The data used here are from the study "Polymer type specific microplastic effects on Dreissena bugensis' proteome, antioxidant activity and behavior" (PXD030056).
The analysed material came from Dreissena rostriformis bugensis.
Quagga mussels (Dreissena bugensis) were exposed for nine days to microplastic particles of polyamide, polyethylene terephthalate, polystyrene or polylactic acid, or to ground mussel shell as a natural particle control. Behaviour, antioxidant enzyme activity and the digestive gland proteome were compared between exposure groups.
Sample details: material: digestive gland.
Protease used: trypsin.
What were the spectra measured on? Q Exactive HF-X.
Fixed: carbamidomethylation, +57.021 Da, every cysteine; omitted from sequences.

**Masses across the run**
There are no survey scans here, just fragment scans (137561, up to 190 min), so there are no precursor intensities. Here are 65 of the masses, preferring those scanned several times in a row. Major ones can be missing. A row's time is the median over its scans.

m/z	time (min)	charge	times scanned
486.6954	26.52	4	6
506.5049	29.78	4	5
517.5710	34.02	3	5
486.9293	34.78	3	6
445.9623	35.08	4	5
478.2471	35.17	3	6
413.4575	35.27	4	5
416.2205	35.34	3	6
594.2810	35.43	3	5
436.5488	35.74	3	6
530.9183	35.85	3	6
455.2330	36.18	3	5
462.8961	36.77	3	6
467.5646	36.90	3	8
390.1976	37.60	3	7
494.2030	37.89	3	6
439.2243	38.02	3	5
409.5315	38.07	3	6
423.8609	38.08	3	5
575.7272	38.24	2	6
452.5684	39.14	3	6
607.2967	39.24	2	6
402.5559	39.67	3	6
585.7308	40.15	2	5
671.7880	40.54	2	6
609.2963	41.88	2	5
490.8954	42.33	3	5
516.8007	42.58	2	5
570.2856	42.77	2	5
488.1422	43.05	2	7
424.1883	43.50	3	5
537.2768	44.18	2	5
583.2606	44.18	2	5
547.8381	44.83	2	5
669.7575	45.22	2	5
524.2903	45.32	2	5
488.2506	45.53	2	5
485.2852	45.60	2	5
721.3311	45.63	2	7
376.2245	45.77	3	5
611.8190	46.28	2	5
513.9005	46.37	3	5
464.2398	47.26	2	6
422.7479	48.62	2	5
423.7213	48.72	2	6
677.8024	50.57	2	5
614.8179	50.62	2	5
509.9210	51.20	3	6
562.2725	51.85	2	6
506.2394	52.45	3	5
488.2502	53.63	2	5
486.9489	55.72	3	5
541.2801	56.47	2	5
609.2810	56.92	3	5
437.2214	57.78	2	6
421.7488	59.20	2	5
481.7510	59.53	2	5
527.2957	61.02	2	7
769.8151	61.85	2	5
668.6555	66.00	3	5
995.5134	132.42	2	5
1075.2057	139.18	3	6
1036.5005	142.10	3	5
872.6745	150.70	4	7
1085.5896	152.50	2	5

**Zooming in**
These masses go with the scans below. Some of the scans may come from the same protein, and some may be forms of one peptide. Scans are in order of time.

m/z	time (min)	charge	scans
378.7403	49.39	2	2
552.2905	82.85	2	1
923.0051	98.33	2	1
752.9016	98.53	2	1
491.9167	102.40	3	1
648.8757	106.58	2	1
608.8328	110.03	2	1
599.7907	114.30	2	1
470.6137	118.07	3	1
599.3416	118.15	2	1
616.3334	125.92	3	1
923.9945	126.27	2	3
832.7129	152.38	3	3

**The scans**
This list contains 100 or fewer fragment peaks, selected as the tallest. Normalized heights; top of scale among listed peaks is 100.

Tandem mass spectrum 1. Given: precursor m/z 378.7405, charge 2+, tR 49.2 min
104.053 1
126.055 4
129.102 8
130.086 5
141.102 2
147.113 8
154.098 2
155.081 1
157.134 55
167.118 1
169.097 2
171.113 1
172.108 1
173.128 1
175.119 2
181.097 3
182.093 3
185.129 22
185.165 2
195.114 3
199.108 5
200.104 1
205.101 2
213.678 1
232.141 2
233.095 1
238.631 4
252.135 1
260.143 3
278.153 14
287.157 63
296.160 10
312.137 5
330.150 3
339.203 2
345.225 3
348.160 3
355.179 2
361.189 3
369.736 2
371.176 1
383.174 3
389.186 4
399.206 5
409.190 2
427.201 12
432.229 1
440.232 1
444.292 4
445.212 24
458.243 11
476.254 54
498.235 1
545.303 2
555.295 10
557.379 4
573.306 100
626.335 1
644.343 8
Possible sequences:
#1 QAIVIGR (75%)
Fragment matches: b3-17 296.160; y4 444.292; y5 557.379; y3 345.225; b2-18 182.093; precursor-18^2 369.736; y2 232.141; y1 175.119; a2 172.108; b2 200.104

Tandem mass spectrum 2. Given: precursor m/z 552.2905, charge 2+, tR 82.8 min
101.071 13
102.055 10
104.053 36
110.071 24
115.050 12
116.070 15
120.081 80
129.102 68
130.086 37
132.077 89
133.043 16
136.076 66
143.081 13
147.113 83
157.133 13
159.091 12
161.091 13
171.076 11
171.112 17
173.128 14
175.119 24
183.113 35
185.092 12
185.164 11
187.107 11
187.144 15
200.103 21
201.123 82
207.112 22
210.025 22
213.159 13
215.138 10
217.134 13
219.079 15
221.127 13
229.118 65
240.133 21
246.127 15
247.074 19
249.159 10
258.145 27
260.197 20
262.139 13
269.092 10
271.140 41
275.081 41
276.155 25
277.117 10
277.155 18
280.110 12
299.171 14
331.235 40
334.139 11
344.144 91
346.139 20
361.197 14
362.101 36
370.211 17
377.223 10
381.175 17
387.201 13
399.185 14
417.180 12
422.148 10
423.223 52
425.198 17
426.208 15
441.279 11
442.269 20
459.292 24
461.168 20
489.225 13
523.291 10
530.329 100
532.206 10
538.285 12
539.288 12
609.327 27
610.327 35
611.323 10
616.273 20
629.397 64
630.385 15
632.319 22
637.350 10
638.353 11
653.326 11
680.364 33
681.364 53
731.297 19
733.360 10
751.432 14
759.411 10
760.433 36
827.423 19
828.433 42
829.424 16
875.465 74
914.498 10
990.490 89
Possible sequences:
#1 IDDMVAQALK (99%)
Fragment matches: y5 530.329; b3 344.144; y9 990.490; y1 147.113; a2 201.123; y8 875.465; y1-18 129.102; b2 229.118; y6 629.397; int AQA 271.140; y3 331.235; y1-17 130.086; int DDM 362.101; imm. M 104.053; y7 760.433; y4 459.292; int DDMV 461.168; y2 260.197; y4-17 442.269; int VAQA 370.211; int VAQ 299.171; imm. Q 101.071; int DMVA 417.180; y4-18 441.279

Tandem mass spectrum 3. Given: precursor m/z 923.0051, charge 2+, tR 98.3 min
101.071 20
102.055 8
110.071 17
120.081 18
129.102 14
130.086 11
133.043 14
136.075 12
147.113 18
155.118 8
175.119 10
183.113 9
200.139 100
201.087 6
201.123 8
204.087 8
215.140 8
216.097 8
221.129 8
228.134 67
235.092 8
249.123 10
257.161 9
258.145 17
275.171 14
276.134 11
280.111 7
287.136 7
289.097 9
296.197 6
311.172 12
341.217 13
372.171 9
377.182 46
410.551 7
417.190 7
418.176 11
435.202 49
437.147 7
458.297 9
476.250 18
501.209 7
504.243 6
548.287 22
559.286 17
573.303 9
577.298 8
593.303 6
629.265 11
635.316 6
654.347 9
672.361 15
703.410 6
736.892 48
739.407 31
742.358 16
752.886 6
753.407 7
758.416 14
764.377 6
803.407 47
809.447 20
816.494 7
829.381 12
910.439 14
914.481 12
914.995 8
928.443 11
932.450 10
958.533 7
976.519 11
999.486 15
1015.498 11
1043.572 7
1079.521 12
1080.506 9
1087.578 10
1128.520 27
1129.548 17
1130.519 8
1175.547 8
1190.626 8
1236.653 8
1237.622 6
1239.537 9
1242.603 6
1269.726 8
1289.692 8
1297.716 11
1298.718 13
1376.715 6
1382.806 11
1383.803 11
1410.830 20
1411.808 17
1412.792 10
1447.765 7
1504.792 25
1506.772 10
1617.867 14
Possible sequences:
#1 NILGGTVFREPIICQK (99%)
Fragment matches: a2 200.139; b2 228.134; y3 435.202; y13 1504.792; y4 548.287; y14^2 809.447; b13 1410.830; imm. Q 101.071; y1 147.113; imm. F 120.081; y2-17 258.145; y1-18 129.102; y2 275.171; y14 1617.867; imm. C(cam) 133.043; y6 758.416; b3 341.217; b12+i 1298.718; precursor-17^2 914.481; y3-17 418.176; a13+i 1383.803; a13 1382.806; b12 1297.716; y1-17 130.086; b10 1087.578; y2-18 257.161; y10 1289.692; int GGT 216.097; y9 1190.626; a12 1269.726; imm. E 102.055; b9 958.533; y8 1043.572; y12 1447.765; y3-18 417.190; y13^2 752.886
Probable co-eluting peptide: AYHEQLSVAEITNACFEPANQM(+15.99)VK (3+), giving b4 501.209; b5 629.265; y5 635.316; y7 803.407; b7 829.381; y8 932.450; b9 999.486; y9 1079.521

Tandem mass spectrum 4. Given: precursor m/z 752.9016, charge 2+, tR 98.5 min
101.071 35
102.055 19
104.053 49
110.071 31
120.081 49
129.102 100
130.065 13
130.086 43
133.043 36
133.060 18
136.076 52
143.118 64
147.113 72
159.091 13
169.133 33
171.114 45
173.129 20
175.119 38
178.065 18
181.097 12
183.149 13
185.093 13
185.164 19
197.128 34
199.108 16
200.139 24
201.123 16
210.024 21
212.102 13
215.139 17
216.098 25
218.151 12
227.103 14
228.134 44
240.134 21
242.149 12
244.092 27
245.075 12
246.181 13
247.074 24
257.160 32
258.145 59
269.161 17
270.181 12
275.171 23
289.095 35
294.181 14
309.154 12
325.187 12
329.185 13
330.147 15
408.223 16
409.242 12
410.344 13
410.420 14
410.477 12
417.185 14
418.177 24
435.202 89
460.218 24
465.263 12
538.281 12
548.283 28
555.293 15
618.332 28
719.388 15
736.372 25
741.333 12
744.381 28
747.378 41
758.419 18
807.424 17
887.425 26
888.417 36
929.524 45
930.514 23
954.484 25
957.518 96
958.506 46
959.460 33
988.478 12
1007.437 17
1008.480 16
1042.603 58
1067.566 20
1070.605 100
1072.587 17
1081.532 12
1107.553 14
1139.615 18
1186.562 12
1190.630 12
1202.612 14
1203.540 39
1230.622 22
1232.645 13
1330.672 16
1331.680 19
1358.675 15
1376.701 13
Compared with scan 3, the neutral mass is about 340.21 Da lighter. The peaks in common include scan 3's y1, y2, y3, y4, y6 and y9. Shifted by that mass: scan 3's b9 to 618.332 (b6 here), b10 to 747.378 (b7 here), b12 to 957.518 (b9 here), b13 to 1070.605 (b10 here).
Possible sequences:
#1 GGTVFREPIICQK (99%)
Fragment matches: y1-18 129.102; b10 1070.605; b9 957.518; y3 435.202; y1 147.113; y2-17 258.145; a10 1042.603; imm. F 120.081; a9 929.524; y1-17 130.086; b7 747.378; imm. C(cam) 133.043; imm. Q 101.071; y2-18 257.160; y4 548.283; b6 618.332; precursor-17^2 744.381; b3 216.098; y3-17 418.177; y2 275.171; b11 1230.622; imm. E 102.055; y6 758.419; a7 719.388; b12 1358.675; y9 1190.630

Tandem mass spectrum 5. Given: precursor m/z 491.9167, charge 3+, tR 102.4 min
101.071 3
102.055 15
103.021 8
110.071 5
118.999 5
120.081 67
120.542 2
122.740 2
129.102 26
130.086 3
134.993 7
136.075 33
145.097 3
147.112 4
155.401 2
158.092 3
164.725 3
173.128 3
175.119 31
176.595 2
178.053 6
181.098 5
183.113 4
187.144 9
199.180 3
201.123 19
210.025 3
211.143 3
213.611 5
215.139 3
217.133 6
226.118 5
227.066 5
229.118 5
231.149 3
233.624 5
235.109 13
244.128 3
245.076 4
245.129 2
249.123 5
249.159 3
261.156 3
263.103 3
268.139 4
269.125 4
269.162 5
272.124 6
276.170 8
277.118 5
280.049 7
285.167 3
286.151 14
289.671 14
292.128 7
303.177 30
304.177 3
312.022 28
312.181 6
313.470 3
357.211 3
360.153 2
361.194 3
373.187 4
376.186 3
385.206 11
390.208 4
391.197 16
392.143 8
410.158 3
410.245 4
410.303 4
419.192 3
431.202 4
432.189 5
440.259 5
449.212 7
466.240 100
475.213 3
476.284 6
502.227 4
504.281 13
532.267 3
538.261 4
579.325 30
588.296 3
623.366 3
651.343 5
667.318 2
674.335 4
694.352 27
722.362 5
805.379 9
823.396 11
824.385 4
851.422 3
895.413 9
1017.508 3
Possible sequences:
#1 FKDIFEDIYQR (99%)
Fragment matches: y3 466.240; imm. F 120.081; imm. Y 136.075; y1 175.119; y2 303.177; y4 579.325; y5 694.352; int DI-28 201.123; b3 391.197; imm. E 102.055; y2-17 286.151; b4 504.281; y6 823.396; b7 895.413; y6-18 805.379; b2 276.170; int FED 392.143; int YQ 292.128; y3-17 449.212; a4 476.284; int FE 277.118; int FE-28 249.123; int ED-18 227.066; b5 651.343; int DI 229.118; y3^2 233.624; int ED 245.076; b3-18 373.187; int KDI 357.211; y2-18 285.167; y1-17 158.092; imm. Q 101.071; b4-17^2 244.128; int DIF 376.186

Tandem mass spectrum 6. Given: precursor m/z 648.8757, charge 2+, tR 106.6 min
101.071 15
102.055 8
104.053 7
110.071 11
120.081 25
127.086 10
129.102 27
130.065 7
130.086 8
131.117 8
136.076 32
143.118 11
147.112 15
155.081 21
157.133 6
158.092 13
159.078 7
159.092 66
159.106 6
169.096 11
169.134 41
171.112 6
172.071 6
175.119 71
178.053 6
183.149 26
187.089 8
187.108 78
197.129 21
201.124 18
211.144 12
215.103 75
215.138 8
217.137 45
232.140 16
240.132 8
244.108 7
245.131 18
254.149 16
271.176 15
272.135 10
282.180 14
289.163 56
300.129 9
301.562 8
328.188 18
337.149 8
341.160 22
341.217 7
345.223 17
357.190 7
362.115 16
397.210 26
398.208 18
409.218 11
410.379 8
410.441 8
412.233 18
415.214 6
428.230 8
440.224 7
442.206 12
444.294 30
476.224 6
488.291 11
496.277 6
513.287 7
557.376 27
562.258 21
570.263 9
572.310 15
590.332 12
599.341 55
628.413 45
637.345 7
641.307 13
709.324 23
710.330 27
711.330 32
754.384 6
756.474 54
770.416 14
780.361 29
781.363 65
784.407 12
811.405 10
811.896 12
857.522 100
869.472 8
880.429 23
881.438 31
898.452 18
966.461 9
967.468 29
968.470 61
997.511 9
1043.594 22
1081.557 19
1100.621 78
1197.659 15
Possible sequences:
#1 VPGWTQAIVIGR (99%)
Fragment matches: y8 857.522; y10 1100.621; y1 175.119; imm. W 159.092; y11^2 599.341; y7 756.474; y6 628.413; a2 169.134; y4 444.294; y5 557.376; y9 1043.594; int PGW 341.160; b2 197.129; a4 412.233; y3 345.223; y2 232.140; b3 254.149; imm. Q 101.071; y11 1197.659; int PGWTQA 641.307; y1-17 158.092; int PGWT 442.206; y11-18^2 590.332; int PGWTQ 570.263; b4 440.224

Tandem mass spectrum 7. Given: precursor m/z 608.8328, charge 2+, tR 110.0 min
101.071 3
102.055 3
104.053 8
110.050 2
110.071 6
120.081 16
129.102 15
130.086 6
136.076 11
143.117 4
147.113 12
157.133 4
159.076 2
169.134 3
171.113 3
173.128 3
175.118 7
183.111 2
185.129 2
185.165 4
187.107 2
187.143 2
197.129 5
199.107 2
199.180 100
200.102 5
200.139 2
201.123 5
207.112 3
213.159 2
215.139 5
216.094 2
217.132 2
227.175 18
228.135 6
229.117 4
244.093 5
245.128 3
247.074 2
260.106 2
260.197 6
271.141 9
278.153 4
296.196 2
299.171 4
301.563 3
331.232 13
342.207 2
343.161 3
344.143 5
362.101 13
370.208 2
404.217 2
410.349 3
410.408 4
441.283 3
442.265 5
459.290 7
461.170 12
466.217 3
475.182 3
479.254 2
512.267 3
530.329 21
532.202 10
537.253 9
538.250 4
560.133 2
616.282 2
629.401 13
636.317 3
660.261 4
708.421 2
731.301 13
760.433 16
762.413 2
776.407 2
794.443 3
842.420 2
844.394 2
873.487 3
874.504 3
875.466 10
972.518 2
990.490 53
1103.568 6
Relative to scan 2, this peptide measures about 113.08 Da heavier. Shared peaks include that scan's y2, y3, y4, y5, y6, y7, y8 and y9. Moved by the same mass: scan 2's b2 to 342.207 (b3 here).
Possible sequences:
#1 LIDDMVAQALK (99%)
Fragment matches: a2 199.180; y9 990.490; y5 530.329; b2 227.175; y7 760.433; y1-18 129.102; int DDM 362.101; y6 629.401; y3 331.232; int DDMV 461.170; y1 147.113; y8 875.466; int AQA 271.141; imm. M 104.053; y4 459.290; y1-17 130.086; y10 1103.568; y2 260.197; int ID-28 201.123; int AQ 200.102; int IDD 344.143; y4-17 442.265; int ID 229.117; int VA-28 143.117; int AL-28 157.133; int VAQ 299.171; imm. Q 101.071; int VA 171.113; int IDDM 475.182; y4-18 441.283; int DM 247.074; int VAQA 370.208; b3 342.207; int AL 185.129

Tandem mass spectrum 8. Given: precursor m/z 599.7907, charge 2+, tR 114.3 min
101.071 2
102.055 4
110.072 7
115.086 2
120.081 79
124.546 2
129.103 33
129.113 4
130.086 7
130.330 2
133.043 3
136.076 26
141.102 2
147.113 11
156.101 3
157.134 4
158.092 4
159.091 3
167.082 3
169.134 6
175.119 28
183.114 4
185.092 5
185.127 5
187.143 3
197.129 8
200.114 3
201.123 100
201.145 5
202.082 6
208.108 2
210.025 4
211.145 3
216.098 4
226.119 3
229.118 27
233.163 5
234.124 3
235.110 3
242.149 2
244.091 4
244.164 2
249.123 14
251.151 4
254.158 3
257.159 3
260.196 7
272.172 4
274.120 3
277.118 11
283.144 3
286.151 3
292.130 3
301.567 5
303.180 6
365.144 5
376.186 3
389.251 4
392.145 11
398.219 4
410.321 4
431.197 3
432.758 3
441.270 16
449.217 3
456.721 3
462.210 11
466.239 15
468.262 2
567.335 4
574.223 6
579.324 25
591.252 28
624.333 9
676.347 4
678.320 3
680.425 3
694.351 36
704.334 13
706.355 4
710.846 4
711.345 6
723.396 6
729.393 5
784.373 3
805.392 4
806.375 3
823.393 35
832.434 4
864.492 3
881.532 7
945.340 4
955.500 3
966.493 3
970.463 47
Compared with scan 5, this peptide measures about 275.16 Da lighter. Recurring here: scan 5's y1, y2, y3, y4, y5 and y6. Shifted by that mass: scan 5's b4 to 229.118 (b2 here), b5 to 376.186 (b3 here).
Possible sequences:
#1 DIFEDIYQR (99%)
Fragment matches: a2 201.123; imm. F 120.081; y7 970.463; y5 694.351; y6 823.393; y1 175.119; b2 229.118; imm. Y 136.076; y4 579.324; y3 466.239; int FE-28 249.123; int FE 277.118; int FED 392.145; y2 303.180; y5-18 676.347; imm. R 129.113; y1-17 158.092; imm. E 102.055; y6-18 805.392; y2-17 286.151; y3-17 449.217; int YQ 292.130; b3 376.186; y6-17 806.375; imm. Q 101.071

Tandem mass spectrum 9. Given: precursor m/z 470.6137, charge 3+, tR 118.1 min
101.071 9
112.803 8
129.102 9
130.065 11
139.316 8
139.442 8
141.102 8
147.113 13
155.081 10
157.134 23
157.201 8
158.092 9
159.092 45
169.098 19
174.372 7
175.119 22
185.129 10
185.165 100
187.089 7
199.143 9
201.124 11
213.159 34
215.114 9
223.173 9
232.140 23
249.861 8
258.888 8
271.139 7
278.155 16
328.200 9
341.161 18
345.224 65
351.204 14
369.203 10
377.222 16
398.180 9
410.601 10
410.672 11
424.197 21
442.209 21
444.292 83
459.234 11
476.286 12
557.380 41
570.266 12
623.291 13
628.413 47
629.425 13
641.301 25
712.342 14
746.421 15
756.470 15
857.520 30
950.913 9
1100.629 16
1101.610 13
Relative to scan 6, the neutral mass is about 113.08 Da heavier. The peaks in common include scan 6's y2, y3, y4, y5, y6, y7, y8 and y10.
Possible sequences:
#1 LVPGWTQAIVIGR (99%)
Fragment matches: a2 185.165; y4 444.292; y3 345.224; y6 628.413; imm. W 159.092; y5 557.380; b2 213.159; y8 857.520; int PGWTQA 641.301; int AI-28 157.134; y2 232.140; y1 175.119; int PGWT 442.209; int PGW 341.161; y10 1100.629; y7 756.470; int PGWTQ 570.266; int AI 185.129; int PG 155.081; y3-17 328.200; y1-17 158.092; y2-17 215.114; imm. Q 101.071

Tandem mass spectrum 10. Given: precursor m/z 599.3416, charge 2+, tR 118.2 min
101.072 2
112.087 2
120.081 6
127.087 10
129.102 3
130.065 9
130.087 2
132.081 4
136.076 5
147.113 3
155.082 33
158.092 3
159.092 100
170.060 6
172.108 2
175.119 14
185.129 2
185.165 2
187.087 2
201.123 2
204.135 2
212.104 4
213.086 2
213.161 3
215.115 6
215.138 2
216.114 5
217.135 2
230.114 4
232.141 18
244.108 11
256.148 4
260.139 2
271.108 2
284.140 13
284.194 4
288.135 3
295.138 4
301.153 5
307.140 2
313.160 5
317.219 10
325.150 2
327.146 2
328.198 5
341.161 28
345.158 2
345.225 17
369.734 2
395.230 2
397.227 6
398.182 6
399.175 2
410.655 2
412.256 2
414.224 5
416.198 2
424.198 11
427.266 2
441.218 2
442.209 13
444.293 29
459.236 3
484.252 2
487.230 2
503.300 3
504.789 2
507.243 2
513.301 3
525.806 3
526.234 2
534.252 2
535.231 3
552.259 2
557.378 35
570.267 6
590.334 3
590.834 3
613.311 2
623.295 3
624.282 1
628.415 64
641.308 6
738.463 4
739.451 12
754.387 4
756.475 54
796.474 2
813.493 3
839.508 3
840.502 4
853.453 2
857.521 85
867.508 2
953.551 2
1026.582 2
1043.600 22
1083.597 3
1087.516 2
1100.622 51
Against scan 6, this peptide measures about 99.07 Da lighter. Recurring here: scan 6's y3, y4, y5, y6, y7, y8, y9 and y10. Moved by the same mass: that scan's b3 to 155.082 (b2 here), b4 to 341.161 (b3 here).
Possible sequences:
#1 PGWTQAIVIGR (99%)
Fragment matches: imm. W 159.092; y8 857.521; y6 628.415; y7 756.475; y10 1100.622; y5 557.378; b2 155.082; y4 444.293; b3 341.161; y9 1043.600; y2 232.141; y3 345.225; y1 175.119; b4 442.209; y7-17 739.451; int GW 244.108; b4-18 424.198; a2 127.087; b6 641.308; y2-17 215.115; b5 570.267; y3-17 328.198; int TQA 301.153; int GW-28 216.114; int TQ 230.114; int TQ-18 212.104; y8-17 840.502; b7 754.387; y10-17 1083.597; y9-18^2 513.301; y1-17 158.092; precursor-17^2 590.834; y8-18 839.508; int WT 288.135; precursor-18^2 590.334; b6-18 623.295; int IV 213.161; int GWT 345.158; int IV-28 185.165; b5-18 552.259; int WT-28 260.139; a6 613.311; int QAIV 412.256; b8 853.453; y4-17 427.266; imm. Q 101.072; int GWT-18 327.146; int AI 185.129; y9-17 1026.582; imm. R-17 112.087; int WTQA 487.230; b6-17 624.282

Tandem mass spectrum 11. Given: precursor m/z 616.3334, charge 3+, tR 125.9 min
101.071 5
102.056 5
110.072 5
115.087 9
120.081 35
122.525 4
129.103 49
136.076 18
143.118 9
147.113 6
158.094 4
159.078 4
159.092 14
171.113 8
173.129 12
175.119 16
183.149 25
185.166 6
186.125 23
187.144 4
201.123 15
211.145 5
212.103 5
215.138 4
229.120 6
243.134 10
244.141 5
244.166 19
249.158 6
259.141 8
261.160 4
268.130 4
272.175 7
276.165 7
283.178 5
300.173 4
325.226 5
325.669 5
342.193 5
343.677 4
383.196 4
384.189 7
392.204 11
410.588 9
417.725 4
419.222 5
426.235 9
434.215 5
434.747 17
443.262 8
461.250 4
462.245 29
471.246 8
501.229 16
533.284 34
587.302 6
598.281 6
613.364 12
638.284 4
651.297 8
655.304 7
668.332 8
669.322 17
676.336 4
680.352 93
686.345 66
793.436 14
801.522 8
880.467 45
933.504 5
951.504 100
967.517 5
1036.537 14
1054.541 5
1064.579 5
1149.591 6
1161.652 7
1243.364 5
Possible sequences:
#1 GKPTSTNPIASIFAWTR (99%)
Fragment matches: y8 951.504; y5 680.352; b7 686.345; y7 880.467; imm. F 120.081; y4 533.284; y3 462.245; int PI-28 183.149; b2 186.125; b7-17 669.322; y1 175.119; int PTSTN 501.229; int SI 201.123; b11-18 1036.537; y6 793.436; imm. W 159.092; int SI-28 173.129; b8^2 392.204; int TNPI 426.235; y2-17 259.141; b7-18 668.332; y10 1161.652; y2 276.165; int PTSTNP 598.281; int PI 211.145; y8-18 933.504; int NP 212.103; b3 283.178; b10 967.517; b11 1054.541; y9 1064.579; y1-17 158.094; int AS 159.078; int IF 261.160; b8-18^2 383.196; b7^2 343.677

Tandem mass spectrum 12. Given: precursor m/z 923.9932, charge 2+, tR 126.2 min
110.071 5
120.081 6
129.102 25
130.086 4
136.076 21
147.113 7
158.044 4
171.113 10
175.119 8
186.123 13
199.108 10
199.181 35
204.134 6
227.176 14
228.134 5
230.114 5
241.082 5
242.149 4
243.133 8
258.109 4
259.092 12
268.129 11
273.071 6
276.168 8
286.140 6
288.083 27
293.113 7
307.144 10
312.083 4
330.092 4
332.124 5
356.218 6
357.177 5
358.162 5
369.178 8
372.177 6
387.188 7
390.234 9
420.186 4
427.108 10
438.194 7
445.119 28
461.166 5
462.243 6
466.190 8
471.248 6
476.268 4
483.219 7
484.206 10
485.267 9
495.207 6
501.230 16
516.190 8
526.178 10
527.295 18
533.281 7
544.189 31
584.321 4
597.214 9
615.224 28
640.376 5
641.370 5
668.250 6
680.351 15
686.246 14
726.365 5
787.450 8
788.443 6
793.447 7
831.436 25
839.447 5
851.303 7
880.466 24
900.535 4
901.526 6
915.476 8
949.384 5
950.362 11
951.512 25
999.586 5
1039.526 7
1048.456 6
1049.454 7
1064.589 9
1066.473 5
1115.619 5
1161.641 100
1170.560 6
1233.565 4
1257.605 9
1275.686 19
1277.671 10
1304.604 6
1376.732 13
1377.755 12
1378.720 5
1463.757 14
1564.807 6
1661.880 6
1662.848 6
The same neutral mass as scan 11, at another charge and at about the same time. Shared peaks include that scan's y2, y3, y4, y5, y7, y8, y9 and y10.
Possible sequences:
#1 GKPTSTNPIASIFAWTR (99%)
Fragment matches: y10 1161.641; y15^2 831.436; y8 951.512; y7 880.466; y11 1275.686; int PTSTN 501.230; y5 680.351; y13 1463.757; b2 186.123; y12 1376.732; int PTS-18 268.129; y9 1064.589; y1 175.119; precursor-17^2 915.476; y2 276.168; int PTST 387.188; y4 533.281; y3 462.243; imm. F 120.081; y14 1564.807; int PTS 286.140; b12^2 584.321

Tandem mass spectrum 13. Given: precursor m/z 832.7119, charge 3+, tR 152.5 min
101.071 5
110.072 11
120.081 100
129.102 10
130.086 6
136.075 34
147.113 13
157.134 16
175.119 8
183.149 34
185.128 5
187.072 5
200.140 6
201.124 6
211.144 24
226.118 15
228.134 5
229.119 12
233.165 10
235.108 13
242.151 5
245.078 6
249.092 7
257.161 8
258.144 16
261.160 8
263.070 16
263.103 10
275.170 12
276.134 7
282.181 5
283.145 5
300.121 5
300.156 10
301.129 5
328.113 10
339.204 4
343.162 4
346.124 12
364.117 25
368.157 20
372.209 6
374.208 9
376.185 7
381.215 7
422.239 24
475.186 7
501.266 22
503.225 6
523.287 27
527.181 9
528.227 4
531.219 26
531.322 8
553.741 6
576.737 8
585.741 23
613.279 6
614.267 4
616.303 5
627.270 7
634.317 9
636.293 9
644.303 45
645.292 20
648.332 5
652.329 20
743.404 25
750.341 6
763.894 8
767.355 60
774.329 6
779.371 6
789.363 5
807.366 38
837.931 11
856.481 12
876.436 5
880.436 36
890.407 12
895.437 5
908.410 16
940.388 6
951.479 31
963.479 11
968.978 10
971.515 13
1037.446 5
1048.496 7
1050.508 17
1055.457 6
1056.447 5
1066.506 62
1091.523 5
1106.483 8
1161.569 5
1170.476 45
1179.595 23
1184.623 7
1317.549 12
Possible sequences:
#1 TEHYLYTM(+15.99)DFLDAIDETFQK (99%)
Fragment matches: imm. F 120.081; y9 1066.506; y6 767.355; b9 1170.476; b5 644.303; b6 807.366; y7 880.436; imm. Y 136.075; y8 951.479; y4 523.287; b4 531.219; int TM(+15.99)D 364.117; y3 422.239; y10 1179.595; b9^2 585.741; b3 368.157; y5 652.329; int M(+15.99)D 263.070; b7 908.410; int AI-28 157.134; y2-17 258.144; int DF-28 235.108; y1 147.113; y2 275.170; int DET 346.124; b7-18 890.407; int LD 229.119; b10 1317.549; imm. H 110.072; int LDA 300.156; y1-18 129.102; int FL-28 233.165; int DET-18 328.113; int DF 263.103; y5-18 634.317; int YTM(+15.99)D 527.181; b9-64 1106.483; y2-18 257.161; b9-18^2 576.737; int FL 261.160; int TM(+15.99) 249.092; int FQ 276.134; int DFL 376.185; y9-18 1048.496; y1-17 130.086; a4 503.225; int DE 245.078; a6 779.371; b8 1055.457; int LD-28 201.124; int AI 185.128; int HY 301.129; int DA 187.072; imm. Q 101.071; b8-18 1037.446; b6-18 789.363; y10-18 1161.569; b8^2 528.227

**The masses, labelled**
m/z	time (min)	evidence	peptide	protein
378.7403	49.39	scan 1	QAIVIGR (uncertain)	Isocitrate dehydrogenase [NADP] (A0A9D4NM55), if the peptide is right
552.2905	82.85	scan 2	IDDMVAQALK	Isocitrate dehydrogenase [NADP] (A0A9D4NM55)
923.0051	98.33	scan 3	NILGGTVFREPIICQK	Isocitrate dehydrogenase [NADP] (A0A9D4NM55)
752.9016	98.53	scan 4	GGTVFREPIICQK	Isocitrate dehydrogenase [NADP] (A0A9D4NM55)
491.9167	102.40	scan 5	FKDIFEDIYQR	Isocitrate dehydrogenase [NADP] (A0A9D4NM55)
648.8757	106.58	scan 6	VPGWTQAIVIGR	Isocitrate dehydrogenase [NADP] (A0A9D4NM55)
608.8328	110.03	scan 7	LIDDMVAQALK	Isocitrate dehydrogenase [NADP] (A0A9D4NM55)
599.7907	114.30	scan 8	DIFEDIYQR	Isocitrate dehydrogenase [NADP] (A0A9D4NM55)
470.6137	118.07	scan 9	LVPGWTQAIVIGR	Isocitrate dehydrogenase [NADP] (A0A9D4NM55)
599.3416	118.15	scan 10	PGWTQAIVIGR	Isocitrate dehydrogenase [NADP] (A0A9D4NM55)
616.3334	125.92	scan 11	GKPTSTNPIASIFAWTR	Isocitrate dehydrogenase [NADP] (A0A9D4NM55)
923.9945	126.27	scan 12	GKPTSTNPIASIFAWTR	Isocitrate dehydrogenase [NADP] (A0A9D4NM55)
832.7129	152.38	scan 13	TEHYLYTM(+15.99)DFLDAIDETFQK	Isocitrate dehydrogenase [NADP] (A0A9D4NM55)

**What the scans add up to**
- Scans 2, 3, 4, 5, 6, 7, 8, 9, 10, 11, 12 and 13: 11 peptides of Isocitrate dehydrogenase [NADP] (DPMN_020982, A0A9D4NM55, Dreissena polymorpha). These scans cover residues 139-154, 158-170, 260-270, 287-297, 359-375 and 425-444 of its 448 residues. Scan 1 may belong here too.